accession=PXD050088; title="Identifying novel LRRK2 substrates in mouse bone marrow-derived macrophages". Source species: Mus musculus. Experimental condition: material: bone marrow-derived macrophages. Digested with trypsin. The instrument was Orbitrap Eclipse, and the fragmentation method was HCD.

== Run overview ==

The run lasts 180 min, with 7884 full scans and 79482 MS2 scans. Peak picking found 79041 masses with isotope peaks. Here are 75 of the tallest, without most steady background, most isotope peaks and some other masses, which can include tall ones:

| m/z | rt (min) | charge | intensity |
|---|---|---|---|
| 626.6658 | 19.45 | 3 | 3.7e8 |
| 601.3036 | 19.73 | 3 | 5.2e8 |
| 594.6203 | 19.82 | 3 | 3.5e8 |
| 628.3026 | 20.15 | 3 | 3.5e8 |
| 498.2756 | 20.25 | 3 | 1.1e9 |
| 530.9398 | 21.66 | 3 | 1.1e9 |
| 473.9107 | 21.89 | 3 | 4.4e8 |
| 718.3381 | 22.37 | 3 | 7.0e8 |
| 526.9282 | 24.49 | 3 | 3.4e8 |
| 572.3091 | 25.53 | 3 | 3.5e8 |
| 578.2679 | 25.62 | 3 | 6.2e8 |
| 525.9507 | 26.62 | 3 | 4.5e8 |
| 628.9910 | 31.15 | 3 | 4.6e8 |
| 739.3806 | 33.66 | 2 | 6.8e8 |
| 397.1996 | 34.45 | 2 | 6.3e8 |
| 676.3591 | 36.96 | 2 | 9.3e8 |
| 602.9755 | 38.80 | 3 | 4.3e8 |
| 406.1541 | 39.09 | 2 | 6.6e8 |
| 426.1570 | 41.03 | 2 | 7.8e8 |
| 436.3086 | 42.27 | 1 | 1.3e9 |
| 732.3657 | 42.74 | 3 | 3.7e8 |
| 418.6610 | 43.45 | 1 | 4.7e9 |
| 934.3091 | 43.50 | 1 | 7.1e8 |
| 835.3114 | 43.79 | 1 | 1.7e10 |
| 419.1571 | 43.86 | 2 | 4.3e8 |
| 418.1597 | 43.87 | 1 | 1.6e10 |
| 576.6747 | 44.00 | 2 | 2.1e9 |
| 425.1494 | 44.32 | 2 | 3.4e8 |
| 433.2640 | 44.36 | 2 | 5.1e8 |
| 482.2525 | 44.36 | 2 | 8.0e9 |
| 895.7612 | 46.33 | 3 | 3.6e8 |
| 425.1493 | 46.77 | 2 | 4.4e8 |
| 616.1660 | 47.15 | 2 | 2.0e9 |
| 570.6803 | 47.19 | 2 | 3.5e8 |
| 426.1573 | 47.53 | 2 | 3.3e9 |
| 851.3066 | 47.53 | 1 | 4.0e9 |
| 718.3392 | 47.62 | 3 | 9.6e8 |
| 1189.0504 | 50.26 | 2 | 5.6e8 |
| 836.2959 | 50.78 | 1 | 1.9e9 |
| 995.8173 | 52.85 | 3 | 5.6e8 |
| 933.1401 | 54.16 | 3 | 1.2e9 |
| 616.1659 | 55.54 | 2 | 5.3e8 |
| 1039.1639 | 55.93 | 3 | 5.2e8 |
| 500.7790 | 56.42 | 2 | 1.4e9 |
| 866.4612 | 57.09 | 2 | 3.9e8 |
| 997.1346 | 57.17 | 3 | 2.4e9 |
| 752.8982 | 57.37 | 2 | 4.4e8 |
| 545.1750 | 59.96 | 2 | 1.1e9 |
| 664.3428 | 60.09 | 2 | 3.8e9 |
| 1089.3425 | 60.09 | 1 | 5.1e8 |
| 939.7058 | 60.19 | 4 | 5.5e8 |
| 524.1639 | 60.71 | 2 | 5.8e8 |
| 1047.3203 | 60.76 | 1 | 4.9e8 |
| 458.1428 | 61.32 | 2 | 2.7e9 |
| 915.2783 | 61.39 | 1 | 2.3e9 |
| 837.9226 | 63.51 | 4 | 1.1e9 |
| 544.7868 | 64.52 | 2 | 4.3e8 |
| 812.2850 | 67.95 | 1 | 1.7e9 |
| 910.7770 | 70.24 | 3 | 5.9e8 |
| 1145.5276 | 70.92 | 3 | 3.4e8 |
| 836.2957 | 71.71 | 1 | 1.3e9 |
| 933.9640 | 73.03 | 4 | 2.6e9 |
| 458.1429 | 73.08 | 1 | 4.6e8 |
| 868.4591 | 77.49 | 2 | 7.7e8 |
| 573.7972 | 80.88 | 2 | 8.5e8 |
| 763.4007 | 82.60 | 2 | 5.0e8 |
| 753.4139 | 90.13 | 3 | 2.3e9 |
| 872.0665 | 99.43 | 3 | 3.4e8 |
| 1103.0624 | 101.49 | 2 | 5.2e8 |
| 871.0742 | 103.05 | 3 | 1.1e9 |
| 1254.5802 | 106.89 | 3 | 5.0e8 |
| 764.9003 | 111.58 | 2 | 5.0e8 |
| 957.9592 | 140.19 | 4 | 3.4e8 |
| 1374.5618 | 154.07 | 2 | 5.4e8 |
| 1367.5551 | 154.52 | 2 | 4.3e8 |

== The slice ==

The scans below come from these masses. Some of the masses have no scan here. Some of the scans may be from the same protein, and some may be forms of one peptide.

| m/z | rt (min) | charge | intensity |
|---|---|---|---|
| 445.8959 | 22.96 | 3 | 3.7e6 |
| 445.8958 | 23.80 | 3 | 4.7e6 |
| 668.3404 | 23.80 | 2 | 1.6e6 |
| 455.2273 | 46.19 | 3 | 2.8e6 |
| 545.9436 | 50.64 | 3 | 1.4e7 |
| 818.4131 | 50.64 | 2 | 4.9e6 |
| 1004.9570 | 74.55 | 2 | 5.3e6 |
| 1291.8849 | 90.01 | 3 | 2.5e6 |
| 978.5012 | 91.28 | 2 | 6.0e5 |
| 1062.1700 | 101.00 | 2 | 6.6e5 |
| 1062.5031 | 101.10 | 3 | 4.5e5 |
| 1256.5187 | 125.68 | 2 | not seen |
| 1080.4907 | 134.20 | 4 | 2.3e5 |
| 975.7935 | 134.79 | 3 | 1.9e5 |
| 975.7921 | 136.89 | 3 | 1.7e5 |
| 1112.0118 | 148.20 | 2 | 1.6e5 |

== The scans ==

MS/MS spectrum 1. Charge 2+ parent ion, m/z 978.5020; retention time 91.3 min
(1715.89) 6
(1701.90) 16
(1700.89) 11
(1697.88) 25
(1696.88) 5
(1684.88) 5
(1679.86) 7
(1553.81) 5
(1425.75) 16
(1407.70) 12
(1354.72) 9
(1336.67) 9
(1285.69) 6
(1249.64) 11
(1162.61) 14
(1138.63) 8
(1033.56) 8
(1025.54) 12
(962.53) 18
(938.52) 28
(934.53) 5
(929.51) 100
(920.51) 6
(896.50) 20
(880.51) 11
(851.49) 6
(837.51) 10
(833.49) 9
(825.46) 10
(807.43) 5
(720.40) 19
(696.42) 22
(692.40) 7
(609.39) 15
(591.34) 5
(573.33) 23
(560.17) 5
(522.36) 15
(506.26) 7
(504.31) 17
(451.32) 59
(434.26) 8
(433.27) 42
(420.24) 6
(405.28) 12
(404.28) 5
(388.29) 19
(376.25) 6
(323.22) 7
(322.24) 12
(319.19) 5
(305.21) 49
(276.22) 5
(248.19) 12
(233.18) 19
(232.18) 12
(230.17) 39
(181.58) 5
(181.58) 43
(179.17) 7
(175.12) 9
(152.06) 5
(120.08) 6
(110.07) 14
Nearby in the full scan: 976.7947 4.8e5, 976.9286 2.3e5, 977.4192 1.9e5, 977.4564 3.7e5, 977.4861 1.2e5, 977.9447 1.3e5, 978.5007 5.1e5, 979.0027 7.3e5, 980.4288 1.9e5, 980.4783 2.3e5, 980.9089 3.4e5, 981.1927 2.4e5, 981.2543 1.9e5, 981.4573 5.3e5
Fragment matches: y1 (451.32), y2 (522.36), y3 (609.39), y4 (696.42), y5 (825.46), y6 (896.50), y7 (1025.54), y8 (1138.63), y9 (1285.69), b1 (433.27), b2 (504.31), y10-H3PO4 (1354.72), y11-H3PO4 (1425.75), b3-H3PO4 (573.33), b4-H3PO4 (720.40), b5-H3PO4 (833.49), b6-H3PO4 (962.53), b7-H3PO4 (1033.56), b8-H3PO4 (1162.61), b9-H3PO4 (1249.64), b10-H3PO4 (1336.67), b11-H3PO4 (1407.70), a1 (405.28), p-H3PO4++ (929.51), Imm-F (120.08), intact tag (305.21)
Rank 1: [+304.2071]-QAS[+79.9663]FLEAESSAK[+304.2071] - high, 99%
From: Ras and Rab interactor 2 (Rin2, Q9D684)

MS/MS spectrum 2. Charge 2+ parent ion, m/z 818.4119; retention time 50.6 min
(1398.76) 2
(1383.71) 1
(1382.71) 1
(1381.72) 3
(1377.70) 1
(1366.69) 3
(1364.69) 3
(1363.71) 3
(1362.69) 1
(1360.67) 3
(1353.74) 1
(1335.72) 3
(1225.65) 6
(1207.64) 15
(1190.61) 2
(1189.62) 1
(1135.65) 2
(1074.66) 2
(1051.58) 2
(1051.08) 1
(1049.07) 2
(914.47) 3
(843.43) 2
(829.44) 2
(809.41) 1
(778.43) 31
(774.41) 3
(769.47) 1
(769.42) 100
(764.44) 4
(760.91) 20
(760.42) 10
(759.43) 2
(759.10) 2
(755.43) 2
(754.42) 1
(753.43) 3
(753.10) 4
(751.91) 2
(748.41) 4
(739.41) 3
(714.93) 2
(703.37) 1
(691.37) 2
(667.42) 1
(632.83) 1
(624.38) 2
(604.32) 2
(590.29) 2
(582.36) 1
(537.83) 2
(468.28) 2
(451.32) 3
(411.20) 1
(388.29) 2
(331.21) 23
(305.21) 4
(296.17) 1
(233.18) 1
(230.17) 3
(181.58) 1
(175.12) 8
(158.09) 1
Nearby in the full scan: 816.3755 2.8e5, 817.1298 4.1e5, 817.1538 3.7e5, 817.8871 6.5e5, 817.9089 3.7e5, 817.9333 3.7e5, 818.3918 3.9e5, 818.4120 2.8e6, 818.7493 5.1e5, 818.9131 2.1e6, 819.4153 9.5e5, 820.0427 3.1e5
Fragment matches: y1 (175.12), y3 (331.21), y6 (590.29), y7 (703.37), y8 (774.41), b1 (468.28), b2 (624.38), y1-NH3 (158.09), y9-H3PO4 (843.43), y10-H3PO4 (914.47), b4-H3PO4 (764.44), b9-H3PO4 (1207.64), b9-H3PO4++ (604.32), b10-H3PO4++ (632.83), a3 (667.42), p-H3PO4++ (769.42), p-H2O++ (809.41), intact tag (305.21)
Rank 1: [+304.2071]-YRAS[+79.9663]ALGSDGVR - high, 99%
From: Isoform 3 of Unconventional myosin-Ic (Myo1c, Q9WTI7-3)

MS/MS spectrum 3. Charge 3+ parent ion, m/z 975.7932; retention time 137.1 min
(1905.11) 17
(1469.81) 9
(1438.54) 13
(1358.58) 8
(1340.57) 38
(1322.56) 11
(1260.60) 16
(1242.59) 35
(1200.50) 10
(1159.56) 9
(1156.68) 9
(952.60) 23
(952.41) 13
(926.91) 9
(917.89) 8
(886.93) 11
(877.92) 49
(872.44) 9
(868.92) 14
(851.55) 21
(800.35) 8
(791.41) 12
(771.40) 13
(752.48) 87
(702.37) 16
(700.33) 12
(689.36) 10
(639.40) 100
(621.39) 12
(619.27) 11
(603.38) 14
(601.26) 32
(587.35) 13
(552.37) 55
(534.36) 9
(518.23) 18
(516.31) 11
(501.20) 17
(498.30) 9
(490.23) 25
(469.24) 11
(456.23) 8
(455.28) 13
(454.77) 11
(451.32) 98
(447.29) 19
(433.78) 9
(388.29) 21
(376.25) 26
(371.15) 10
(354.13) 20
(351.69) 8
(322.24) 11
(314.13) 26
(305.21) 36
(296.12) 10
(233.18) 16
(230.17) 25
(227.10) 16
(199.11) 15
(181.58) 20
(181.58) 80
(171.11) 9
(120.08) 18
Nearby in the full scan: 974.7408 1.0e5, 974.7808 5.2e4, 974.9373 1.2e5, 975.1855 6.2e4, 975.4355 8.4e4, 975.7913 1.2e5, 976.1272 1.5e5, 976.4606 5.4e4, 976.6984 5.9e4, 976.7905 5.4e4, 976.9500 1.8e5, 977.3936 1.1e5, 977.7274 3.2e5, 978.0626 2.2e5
Fragment matches: y1 (451.32), y2 (552.37), y3 (639.40), y4 (752.48), y5 (851.55), y6 (952.60), y8 (1156.68), y11 (1469.81), b1 (376.25), b2 (447.29), b5 (800.35), y2-H2O (534.36), y3-H2O (621.39), b3-H3PO4 (516.31), b4-H3PO4 (587.35), b5-H3PO4 (702.37), b9-H3PO4 (1200.50), b11-H3PO4 (1358.58), b11-H2O (1438.54), int. TP-CO (171.11), int. TP (199.11), int. PTD-H2O (296.12), int. PTD (314.13), int. PTDG (371.15), int. PTDGF (518.23), int. PTDGFT (619.27), Imm-F (120.08), intact tag (305.21)
Rank 1: [+304.2071]-AAS[+79.9663]ADS[+79.9663]TTEGTPTDGFTVLSTK[+304.2071] - low, 60%; alternatively [+304.2071]-AAS[+79.9663]ADST[+79.9663]TEGTPTDGFTVLSTK[+304.2071] - very low, 25%; alternatively [+304.2071]-AAS[+79.9663]ADSTT[+79.9663]EGTPTDGFTVLSTK[+304.2071] - very low, 10%
From: Core histone macro-H2A.1 (Macroh2a1, Q9QZQ8)

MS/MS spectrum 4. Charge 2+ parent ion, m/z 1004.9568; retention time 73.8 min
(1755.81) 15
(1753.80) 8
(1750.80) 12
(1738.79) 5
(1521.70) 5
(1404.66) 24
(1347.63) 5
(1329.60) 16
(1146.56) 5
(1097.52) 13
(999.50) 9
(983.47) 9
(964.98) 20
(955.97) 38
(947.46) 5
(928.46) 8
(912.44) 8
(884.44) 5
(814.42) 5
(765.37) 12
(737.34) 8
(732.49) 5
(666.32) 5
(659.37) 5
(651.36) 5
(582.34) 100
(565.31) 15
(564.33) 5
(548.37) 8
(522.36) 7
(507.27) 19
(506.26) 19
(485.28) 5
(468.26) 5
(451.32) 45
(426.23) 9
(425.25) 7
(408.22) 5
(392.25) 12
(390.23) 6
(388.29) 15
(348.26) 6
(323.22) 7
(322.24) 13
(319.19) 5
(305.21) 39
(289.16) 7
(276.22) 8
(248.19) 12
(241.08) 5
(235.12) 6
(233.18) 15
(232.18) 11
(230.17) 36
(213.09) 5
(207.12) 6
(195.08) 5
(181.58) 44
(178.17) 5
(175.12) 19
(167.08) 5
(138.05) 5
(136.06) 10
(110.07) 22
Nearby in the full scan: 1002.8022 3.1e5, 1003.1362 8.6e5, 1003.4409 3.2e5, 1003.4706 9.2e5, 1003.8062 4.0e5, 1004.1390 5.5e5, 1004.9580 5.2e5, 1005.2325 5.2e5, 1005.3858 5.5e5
Fragment matches: y1 (175.12), y2 (289.16), y4 (485.28), y5 (582.34), b1 (392.25), b2 (507.27), b5 (765.37), b6 (912.44), b7 (983.47), b8 (1097.52), y4-NH3 (468.26), y5-NH3 (565.31), y6-H3PO4 (651.36), y7-H3PO4 (814.42), y8-H3PO4 (928.46), y9-H3PO4 (999.50), y10-H3PO4 (1146.56), y13-H3PO4 (1404.66), b10-H3PO4 (1329.60), a6 (884.44), p-H3PO4++ (955.97), int. PPVN (408.22), intact tag (305.21)
Rank 1: [+304.2071]-SDGSNFANYS[+79.9663]PPVNR - high, 99%
From: AMSH-like protease (Stambpl1, Q76N33)

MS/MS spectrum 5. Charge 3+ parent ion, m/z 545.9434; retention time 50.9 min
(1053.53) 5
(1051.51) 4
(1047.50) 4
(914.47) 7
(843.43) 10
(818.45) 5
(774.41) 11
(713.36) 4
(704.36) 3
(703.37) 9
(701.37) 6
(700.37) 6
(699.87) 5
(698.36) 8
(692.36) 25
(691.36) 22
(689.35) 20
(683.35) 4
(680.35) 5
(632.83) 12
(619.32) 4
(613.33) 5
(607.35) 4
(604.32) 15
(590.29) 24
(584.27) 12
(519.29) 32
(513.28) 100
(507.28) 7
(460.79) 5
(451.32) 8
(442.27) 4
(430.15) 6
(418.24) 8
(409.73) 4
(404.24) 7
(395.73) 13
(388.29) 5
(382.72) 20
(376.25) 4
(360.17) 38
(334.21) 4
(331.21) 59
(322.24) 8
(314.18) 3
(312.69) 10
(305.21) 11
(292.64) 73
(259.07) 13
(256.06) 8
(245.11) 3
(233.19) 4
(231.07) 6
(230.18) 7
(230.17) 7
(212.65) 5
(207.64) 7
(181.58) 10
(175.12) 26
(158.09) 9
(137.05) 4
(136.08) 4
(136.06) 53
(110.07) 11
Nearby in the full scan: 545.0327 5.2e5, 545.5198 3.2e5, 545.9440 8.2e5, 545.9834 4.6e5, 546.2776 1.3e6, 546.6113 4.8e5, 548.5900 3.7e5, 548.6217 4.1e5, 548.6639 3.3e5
The same neutral mass as scan 2, at another charge and at about the same time. The peaks in common include scan 2's y1, y3, y6, y7 and y8.
Fragment matches: y1 (175.12), y3 (331.21), y6 (590.29), y7 (703.37), y8 (774.41), b2++ (312.69), y1-NH3 (158.09), y3-NH3 (314.18), y9-H3PO4 (843.43), y10-H3PO4 (914.47), b2-NH3 (607.35), b4-H3PO4++ (382.72), b5-H3PO4++ (418.24), b9-H3PO4++ (604.32), b10-H3PO4++ (632.83), p-H3PO4+++ (513.28), Imm-Y (136.08), intact tag (305.21)
Rank 1: [+304.2071]-YRAS[+79.9663]ALGSDGVR - high, 99%
From: Isoform 3 of Unconventional myosin-Ic (Myo1c, Q9WTI7-3)

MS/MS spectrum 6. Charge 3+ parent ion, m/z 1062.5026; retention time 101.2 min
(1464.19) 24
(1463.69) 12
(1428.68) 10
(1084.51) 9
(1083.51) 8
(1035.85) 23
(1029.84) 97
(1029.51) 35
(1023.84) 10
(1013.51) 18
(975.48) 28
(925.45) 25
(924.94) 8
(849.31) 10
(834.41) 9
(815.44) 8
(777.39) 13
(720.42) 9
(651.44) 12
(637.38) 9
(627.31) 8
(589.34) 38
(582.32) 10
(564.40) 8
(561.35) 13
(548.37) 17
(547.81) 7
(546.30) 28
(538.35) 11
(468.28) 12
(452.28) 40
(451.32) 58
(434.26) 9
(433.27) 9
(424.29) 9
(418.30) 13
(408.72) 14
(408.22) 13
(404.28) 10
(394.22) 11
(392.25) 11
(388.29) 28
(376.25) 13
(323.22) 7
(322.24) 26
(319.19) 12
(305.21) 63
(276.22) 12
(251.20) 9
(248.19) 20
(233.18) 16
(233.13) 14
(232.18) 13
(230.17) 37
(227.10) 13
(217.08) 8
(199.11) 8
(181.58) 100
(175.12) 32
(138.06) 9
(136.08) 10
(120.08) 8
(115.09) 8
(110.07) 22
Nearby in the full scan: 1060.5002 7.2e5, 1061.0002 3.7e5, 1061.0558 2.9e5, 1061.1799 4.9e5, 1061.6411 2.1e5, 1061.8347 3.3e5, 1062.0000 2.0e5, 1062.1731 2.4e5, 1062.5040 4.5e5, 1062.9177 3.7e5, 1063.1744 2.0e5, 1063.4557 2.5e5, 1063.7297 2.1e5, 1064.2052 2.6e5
Fragment matches: y1 (175.12), y5 (546.30), y10 (975.48), y17++ (924.94), b1 (468.28), b3 (582.32), Imm-F (120.08), Imm-Y (136.08), intact tag (305.21), y17++ iso1 (925.45)
Rank 1: [+304.2071]-YGGIS[+79.9663]TASVDFEQPTRDGLGSDNIGSR via the M+2 peak - low, 45%; alternatively [+304.2071]-YGGIST[+79.9663]ASVDFEQPTRDGLGSDNIGSR via the M+2 peak - very low, 10%; alternatively anything else - low, 45%
From: RNA-binding protein 10 (Rbm10, Q99KG3), if the peptide is right

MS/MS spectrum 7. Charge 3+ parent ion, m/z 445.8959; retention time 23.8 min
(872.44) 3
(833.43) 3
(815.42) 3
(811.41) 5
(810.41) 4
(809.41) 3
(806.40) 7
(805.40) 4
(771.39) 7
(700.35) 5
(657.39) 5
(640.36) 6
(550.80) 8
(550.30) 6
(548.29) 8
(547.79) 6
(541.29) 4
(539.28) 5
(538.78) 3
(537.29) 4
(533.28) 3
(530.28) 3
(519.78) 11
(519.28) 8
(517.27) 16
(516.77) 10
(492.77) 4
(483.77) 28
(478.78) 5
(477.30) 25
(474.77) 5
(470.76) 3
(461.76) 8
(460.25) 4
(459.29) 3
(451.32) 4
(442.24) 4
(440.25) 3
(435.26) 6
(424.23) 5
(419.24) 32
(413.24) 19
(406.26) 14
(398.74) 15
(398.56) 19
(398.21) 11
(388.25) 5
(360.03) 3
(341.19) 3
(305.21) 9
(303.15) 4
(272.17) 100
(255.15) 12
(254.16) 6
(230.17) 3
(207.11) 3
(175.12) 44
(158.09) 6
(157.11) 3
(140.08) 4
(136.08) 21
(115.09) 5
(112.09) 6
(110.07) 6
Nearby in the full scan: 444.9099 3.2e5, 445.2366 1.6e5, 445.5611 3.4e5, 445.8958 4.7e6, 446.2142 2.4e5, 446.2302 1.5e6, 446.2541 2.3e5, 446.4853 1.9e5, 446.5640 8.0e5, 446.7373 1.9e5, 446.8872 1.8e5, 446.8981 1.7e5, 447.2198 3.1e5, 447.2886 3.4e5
Fragment matches: y1 (175.12), y2 (272.17), b1 (406.26), b2 (477.30), b3 (640.36), b4++ (398.74), y1-H2O (157.11), y1-NH3 (158.09), y2-H2O (254.16), y2-NH3 (255.15), y3-H3PO4 (341.19), y4-H3PO4 (442.24), b2-H2O (459.29), b5-H2O++ (440.25), b6-H3PO4++ (483.77), p-H3PO4+++ (413.24), Imm-R-NH3 (112.09), Imm-Y (136.08), intact tag (305.21)
Rank 1: [+304.2071]-TAYRTS[+79.9663]PR - fairly high, 95%
From: Gelsolin (Gsn, P13020)

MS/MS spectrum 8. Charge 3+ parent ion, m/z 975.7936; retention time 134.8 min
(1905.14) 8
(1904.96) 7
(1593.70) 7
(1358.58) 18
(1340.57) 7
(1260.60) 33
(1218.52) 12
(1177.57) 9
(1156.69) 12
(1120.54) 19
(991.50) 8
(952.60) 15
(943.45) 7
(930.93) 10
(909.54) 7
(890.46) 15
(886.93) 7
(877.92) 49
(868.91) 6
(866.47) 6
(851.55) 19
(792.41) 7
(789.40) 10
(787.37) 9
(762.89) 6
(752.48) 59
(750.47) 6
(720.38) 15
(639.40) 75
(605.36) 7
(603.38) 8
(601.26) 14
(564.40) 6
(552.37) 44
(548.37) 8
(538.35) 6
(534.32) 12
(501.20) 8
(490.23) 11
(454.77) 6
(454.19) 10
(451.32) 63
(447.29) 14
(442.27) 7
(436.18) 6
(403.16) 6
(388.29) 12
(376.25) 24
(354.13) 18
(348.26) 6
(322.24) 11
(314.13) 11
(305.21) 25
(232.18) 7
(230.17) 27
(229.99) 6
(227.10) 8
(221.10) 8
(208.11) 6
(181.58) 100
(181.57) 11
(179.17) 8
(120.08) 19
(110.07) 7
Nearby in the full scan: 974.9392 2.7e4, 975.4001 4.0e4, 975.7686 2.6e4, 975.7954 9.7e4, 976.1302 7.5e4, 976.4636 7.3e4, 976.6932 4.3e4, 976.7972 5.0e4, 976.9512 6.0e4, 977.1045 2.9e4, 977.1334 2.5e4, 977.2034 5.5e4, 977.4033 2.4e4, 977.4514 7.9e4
Fragment matches: y1 (451.32), y2 (552.37), y3 (639.40), y4 (752.48), y5 (851.55), y6 (952.60), y8 (1156.69), b1 (376.25), b2 (447.29), b3 (534.32), b4 (605.36), b5 (720.38), b9 (1218.52), b6-H3PO4 (789.40), b7-H3PO4 (890.46), b8-H3PO4 (991.50), b9-H3PO4 (1120.54), b10-H3PO4 (1177.57), b11-H3PO4 (1358.58), a1 (348.26), int. PTD (314.13), Imm-F (120.08), intact tag (305.21)
Rank 1: [+304.2071]-AASADS[+79.9663]TTEGT[+79.9663]PTDGFTVLSTK[+304.2071] - medium, 70%; alternatively [+304.2071]-AASADST[+79.9663]TEGT[+79.9663]PTDGFTVLSTK[+304.2071] - very low, 15%; alternatively [+304.2071]-AASADSTT[+79.9663]EGT[+79.9663]PTDGFTVLSTK[+304.2071] - very low, 5%
From: Core histone macro-H2A.1 (Macroh2a1, Q9QZQ8)

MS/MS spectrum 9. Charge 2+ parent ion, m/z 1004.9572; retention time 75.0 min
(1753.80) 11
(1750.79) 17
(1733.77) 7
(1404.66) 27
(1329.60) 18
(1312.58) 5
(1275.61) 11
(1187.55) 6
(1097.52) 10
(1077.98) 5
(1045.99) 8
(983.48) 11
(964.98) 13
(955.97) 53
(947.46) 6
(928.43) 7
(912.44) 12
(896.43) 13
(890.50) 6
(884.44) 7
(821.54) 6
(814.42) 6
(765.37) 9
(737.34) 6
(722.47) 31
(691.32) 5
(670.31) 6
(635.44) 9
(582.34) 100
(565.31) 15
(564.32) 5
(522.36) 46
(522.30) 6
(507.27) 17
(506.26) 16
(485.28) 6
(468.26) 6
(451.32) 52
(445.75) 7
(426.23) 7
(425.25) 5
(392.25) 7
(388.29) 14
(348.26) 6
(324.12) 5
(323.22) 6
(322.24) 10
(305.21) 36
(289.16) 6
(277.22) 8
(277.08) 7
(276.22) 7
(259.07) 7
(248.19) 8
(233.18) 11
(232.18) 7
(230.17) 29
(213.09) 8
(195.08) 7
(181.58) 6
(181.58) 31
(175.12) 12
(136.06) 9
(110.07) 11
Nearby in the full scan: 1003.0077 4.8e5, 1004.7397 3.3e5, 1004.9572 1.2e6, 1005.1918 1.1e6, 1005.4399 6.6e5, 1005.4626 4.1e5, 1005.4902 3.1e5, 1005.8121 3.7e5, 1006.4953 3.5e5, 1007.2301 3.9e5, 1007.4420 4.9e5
The same precursor as scan 4. Recurring here: scan 4's b5, b6, b7, b8, y1, y2, y4 and y5.
Fragment matches: y1 (175.12), y2 (289.16), y4 (485.28), y5 (582.34), b1 (392.25), b2 (507.27), b5 (765.37), b6 (912.44), b7 (983.48), b8 (1097.52), y4-NH3 (468.26), y5-NH3 (565.31), y7-H3PO4 (814.42), y13-H3PO4 (1404.66), b10-H3PO4 (1329.60), a6 (884.44), p-H3PO4++ (955.97), intact tag (305.21)
Rank 1: [+304.2071]-SDGSNFANYS[+79.9663]PPVNR - high, 99%
From: AMSH-like protease (Stambpl1, Q76N33)

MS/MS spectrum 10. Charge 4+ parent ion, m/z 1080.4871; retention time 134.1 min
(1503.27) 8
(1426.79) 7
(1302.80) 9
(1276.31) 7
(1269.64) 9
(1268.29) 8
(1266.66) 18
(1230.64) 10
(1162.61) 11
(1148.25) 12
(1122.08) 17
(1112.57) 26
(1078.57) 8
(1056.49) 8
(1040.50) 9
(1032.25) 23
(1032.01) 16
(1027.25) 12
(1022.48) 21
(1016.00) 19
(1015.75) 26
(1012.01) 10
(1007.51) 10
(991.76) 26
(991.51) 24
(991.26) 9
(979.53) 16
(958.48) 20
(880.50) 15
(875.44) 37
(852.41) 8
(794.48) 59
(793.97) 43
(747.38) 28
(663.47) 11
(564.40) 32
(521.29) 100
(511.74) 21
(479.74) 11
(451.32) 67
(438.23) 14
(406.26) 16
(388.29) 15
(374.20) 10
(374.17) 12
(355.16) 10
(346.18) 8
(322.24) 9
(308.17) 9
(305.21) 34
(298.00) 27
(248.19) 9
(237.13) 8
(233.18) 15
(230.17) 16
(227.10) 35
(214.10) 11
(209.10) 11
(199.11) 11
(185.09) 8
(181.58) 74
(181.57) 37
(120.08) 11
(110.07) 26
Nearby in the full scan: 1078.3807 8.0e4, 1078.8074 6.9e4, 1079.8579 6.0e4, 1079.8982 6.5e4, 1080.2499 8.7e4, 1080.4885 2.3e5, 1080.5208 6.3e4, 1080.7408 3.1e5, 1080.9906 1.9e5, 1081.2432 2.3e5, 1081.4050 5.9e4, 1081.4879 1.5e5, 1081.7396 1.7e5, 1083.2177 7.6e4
Fragment matches: y1 (451.32), y2 (564.40), y3 (663.47), y11++ (793.97), b1 (406.26), b2 (521.29), b4 (747.38), b5 (875.44), b6 (1022.48), b6-CH4SO (958.48), int. VAH (308.17), int. PEQ (355.16), int. PEF (374.17), Imm-H (110.07), Imm-F (120.08), intact tag (305.21), y11++ iso1 (794.48)
Rank 1: [+304.2071]-TDPEQM[+15.9949]PEFVAHVS[+79.9663]S[+79.9663]ES[+79.9663]EGDERPVAEELVLK[+304.2071] - medium, 70%; alternatively anything else - very low, 30%
From: U3 small nucleolar RNA-associated protein 14 homolog B (Utp14b, Q6EJB6), if the peptide is right

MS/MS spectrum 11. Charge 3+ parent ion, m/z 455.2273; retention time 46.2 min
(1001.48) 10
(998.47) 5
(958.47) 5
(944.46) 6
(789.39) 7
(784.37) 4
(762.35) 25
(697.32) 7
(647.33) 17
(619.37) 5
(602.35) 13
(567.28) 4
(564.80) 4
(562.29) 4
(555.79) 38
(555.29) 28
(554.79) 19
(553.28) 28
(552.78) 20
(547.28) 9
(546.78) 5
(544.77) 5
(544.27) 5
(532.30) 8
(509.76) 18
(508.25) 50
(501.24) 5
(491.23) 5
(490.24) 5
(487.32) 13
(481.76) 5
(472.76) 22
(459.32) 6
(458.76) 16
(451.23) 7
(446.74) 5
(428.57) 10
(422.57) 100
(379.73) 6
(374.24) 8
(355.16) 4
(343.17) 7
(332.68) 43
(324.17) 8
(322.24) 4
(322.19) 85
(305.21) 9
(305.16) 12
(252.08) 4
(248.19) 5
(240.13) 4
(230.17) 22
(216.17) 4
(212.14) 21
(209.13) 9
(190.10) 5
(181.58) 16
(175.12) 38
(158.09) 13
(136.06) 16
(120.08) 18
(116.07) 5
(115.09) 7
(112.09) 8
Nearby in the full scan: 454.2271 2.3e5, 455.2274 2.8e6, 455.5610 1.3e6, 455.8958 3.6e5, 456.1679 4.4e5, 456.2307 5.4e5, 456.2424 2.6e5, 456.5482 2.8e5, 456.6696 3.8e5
Fragment matches: y1 (175.12), y2 (322.19), y3 (451.23), y4 (508.25), y5++ (332.68), y7++ (446.74), y1-NH3 (158.09), y2-NH3 (305.16), y4-H2O (490.24), y4-NH3 (491.23), y5-NH3 (647.33), y5-NH3++ (324.17), y6-NH3 (762.35), b2-H3PO4 (487.32), b2-H2O (567.28), b3-H3PO4 (602.35), b4-H3PO4++ (379.73), b6-H3PO4++ (472.76), p-H3PO4+++ (422.57), int. RGE (343.17), Imm-R-NH3 (112.09), Imm-F (120.08), intact tag (305.21)
Rank 1: [+304.2071]-S[+79.9663]LDRGEFR - high, 99%
From: Isoform 3 of Unconventional myosin-Ic (Myo1c, Q9WTI7-3) (or a close relative)

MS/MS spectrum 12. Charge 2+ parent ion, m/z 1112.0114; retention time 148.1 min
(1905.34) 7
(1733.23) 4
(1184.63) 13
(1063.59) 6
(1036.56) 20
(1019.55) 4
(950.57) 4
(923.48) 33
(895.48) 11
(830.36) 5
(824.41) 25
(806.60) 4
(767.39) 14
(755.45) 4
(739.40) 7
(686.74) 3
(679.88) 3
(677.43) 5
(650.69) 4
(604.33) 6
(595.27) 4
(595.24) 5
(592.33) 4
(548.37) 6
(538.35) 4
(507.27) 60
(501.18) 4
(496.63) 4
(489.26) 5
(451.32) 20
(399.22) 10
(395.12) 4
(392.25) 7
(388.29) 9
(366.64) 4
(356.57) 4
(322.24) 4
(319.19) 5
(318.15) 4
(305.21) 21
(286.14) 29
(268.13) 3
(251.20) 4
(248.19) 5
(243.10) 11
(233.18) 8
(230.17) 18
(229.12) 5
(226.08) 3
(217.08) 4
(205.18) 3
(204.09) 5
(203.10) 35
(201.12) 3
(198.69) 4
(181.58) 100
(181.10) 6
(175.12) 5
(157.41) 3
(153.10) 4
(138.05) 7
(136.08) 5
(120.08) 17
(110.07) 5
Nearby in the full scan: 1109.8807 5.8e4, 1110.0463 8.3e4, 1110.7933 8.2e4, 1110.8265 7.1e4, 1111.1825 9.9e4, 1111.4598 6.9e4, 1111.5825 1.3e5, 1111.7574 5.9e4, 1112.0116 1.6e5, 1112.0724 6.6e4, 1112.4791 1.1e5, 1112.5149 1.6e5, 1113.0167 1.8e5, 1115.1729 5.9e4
Fragment matches: y2 (203.10), b1 (392.25), b2 (507.27), b3 (604.33), b4 (767.39), b5 (824.41), b6 (923.48), b7 (1036.56), y3-H3PO4 (286.14), y4-H3PO4 (399.22), b2-H2O (489.26), a4 (739.40), a6 (895.48), int. DL-CO (201.12), int. DL (229.12), int. PYG (318.15), Imm-F (120.08), Imm-Y (136.08), intact tag (305.21)
Rank 1: [+304.2071]-SDPYGVIFQNGEDLT[+79.9663]PS - high, 99%
From: Ras and Rab interactor 2 (Rin2, Q9D684)

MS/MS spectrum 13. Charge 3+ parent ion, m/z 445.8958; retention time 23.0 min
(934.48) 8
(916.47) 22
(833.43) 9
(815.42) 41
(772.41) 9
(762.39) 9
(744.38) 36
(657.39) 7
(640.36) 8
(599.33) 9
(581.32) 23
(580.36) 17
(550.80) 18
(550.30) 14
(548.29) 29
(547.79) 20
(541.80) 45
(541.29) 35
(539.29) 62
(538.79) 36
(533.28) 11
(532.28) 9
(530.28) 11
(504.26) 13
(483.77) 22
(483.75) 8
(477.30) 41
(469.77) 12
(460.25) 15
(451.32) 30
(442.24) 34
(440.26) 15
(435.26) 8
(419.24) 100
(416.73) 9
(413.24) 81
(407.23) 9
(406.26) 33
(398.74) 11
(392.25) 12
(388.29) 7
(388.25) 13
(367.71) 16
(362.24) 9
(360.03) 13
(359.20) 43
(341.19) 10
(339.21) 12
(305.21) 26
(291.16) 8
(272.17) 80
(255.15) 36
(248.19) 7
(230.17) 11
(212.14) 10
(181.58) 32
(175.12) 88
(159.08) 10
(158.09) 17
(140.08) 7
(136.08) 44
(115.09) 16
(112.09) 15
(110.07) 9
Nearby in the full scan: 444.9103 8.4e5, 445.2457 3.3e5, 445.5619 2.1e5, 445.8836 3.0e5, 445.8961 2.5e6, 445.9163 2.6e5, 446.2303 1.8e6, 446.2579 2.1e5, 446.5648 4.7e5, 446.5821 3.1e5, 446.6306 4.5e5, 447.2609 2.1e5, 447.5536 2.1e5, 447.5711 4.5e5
Same precursor as scan 7. The peaks in common include scan 7's b1, b2, b3, b4++, y1 and y2.
Fragment matches: y1 (175.12), y2 (272.17), b1 (406.26), b2 (477.30), b3 (640.36), b4++ (398.74), y1-NH3 (158.09), y2-NH3 (255.15), y3-H3PO4 (341.19), y4-H3PO4 (442.24), y7-H3PO4++ (416.73), b5-H2O++ (440.26), b6-H3PO4++ (483.77), p-H3PO4+++ (413.24), Imm-R-NH3 (112.09), Imm-Y (136.08), intact tag (305.21)
Rank 1: [+304.2071]-TAYRTS[+79.9663]PR - low, 55%; alternatively [+304.2071]-TAYRT[+79.9663]SPR - low, 45%
From: Gelsolin (Gsn, P13020)

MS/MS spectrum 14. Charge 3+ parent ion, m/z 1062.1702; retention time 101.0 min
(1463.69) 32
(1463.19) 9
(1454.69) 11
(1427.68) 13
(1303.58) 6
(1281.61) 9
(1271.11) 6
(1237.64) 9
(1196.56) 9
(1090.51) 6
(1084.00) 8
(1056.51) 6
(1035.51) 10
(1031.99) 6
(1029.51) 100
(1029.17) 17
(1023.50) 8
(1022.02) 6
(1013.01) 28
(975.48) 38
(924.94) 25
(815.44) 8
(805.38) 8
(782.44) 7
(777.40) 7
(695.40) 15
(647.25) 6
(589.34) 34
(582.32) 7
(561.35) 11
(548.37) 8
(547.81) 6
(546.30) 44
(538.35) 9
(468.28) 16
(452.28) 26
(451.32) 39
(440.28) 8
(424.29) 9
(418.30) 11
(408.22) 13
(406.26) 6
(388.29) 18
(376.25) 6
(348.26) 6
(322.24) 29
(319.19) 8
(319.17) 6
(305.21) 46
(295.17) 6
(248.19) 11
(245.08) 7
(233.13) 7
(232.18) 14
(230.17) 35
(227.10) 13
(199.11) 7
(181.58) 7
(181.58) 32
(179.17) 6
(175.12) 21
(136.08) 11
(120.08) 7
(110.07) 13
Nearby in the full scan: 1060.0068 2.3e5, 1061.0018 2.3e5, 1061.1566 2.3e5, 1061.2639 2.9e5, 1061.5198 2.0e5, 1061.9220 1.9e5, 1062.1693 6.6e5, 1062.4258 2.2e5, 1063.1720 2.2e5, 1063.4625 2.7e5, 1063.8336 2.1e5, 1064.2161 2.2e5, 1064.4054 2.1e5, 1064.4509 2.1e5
Fragment matches: y1 (175.12), y3 (319.17), y5 (546.30), y8 (805.38), y10 (975.48), y11 (1090.51), y17++ (924.94), y19++ (1031.99), b1 (468.28), b3 (582.32), b4 (695.40), b5 (782.44), y14-NH3 (1427.68), b10-H3PO4 (1237.64), a1 (440.28), p-H3PO4+++ (1029.17), Imm-F (120.08), Imm-Y (136.08), intact tag (305.21), p-H3PO4+++ iso1 (1029.51)
Rank 1: [+304.2071]-YGGIST[+79.9663]ASVDFEQPTRDGLGSDNIGSR via the M+1 peak - low, 55%; alternatively [+304.2071]-YGGISTAS[+79.9663]VDFEQPTRDGLGSDNIGSR via the M+1 peak - very low, 25%; alternatively [+304.2071]-YGGIS[+79.9663]TASVDFEQPTRDGLGSDNIGSR via the M+1 peak - very low, 5%
From: RNA-binding protein 10 (Rbm10, Q99KG3)

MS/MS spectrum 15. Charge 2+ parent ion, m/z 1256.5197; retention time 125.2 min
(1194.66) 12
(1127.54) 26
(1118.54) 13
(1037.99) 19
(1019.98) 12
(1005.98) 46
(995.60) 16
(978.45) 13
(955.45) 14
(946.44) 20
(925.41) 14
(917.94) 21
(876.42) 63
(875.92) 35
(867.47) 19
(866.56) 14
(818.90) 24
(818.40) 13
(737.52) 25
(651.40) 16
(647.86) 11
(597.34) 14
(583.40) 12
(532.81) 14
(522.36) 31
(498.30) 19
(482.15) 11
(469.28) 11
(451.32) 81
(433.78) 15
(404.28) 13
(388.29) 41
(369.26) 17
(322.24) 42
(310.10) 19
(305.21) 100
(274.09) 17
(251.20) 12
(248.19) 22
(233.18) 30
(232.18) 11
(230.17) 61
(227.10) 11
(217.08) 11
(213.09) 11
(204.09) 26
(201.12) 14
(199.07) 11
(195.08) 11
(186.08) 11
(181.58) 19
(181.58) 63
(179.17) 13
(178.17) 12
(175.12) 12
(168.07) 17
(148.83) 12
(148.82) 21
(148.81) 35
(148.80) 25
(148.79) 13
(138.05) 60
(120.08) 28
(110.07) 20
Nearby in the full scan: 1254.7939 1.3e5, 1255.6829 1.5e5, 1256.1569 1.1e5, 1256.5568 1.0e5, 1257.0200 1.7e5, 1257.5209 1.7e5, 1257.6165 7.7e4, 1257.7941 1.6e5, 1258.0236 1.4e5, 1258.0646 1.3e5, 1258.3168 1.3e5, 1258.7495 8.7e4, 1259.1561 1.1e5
Fragment matches: -
Rank 1: not identified

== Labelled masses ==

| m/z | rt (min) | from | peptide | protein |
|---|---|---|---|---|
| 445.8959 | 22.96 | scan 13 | [+304.2071]-TAYRTS[+79.9663]PR (site uncertain) | Gsn |
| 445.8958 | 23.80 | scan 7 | [+304.2071]-TAYRTS[+79.9663]PR | Gsn |
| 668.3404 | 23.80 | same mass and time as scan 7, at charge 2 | [+304.2071]-TAYRTS[+79.9663]PR | Gsn |
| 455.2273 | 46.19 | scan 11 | [+304.2071]-S[+79.9663]LDRGEFR | Myo1c (or a close relative) |
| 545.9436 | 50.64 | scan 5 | [+304.2071]-YRAS[+79.9663]ALGSDGVR | Myo1c |
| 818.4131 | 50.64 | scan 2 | [+304.2071]-YRAS[+79.9663]ALGSDGVR | Myo1c |
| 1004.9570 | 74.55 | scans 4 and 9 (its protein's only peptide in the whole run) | [+304.2071]-SDGSNFANYS[+79.9663]PPVNR | Stambpl1 (rests on one peptide) |
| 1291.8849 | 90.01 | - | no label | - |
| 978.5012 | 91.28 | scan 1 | [+304.2071]-QAS[+79.9663]FLEAESSAK[+304.2071] | Rin2 |
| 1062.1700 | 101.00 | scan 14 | [+304.2071]-YGGIST[+79.9663]ASVDFEQPTRDGLGSDNIGSR via the M+1 peak (site uncertain) | Rbm10 |
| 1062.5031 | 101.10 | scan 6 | [+304.2071]-YGGIS[+79.9663]TASVDFEQPTRDGLGSDNIGSR via the M+2 peak (only a guess) | Rbm10, if the peptide is right |
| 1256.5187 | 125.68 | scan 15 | no label | - |
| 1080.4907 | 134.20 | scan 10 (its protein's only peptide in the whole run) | [+304.2071]-TDPEQM[+15.9949]PEFVAHVS[+79.9663]S[+79.9663]ES[+79.9663]EGDERPVAEELVLK[+304.2071] (uncertain) | Utp14b, if the peptide is right (rests on one peptide) |
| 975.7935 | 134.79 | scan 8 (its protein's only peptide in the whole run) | [+304.2071]-AASADS[+79.9663]TTEGT[+79.9663]PTDGFTVLSTK[+304.2071] (site uncertain) | Macroh2a1 (rests on one peptide) |
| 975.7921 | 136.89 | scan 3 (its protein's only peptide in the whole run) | [+304.2071]-AAS[+79.9663]ADS[+79.9663]TTEGTPTDGFTVLSTK[+304.2071] (site uncertain) | Macroh2a1 (rests on one peptide) |
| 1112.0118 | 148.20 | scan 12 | [+304.2071]-SDPYGVIFQNGEDLT[+79.9663]PS | Rin2 |

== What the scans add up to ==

- Scans 1 and 12: 2 peptides of Ras and Rab interactor 2 (Rin2, Q9D684). These scans cover residues 364-375 and 887-903 of its 903 residues.
- Scans 2, 5 and 11: 2 peptides of Isoform 3 of Unconventional myosin-Ic (Myo1c, Q9WTI7-3). These scans cover residues 3-14 and 517-524 of its 1044 residues. 1 of the peptides could also come from a close relative.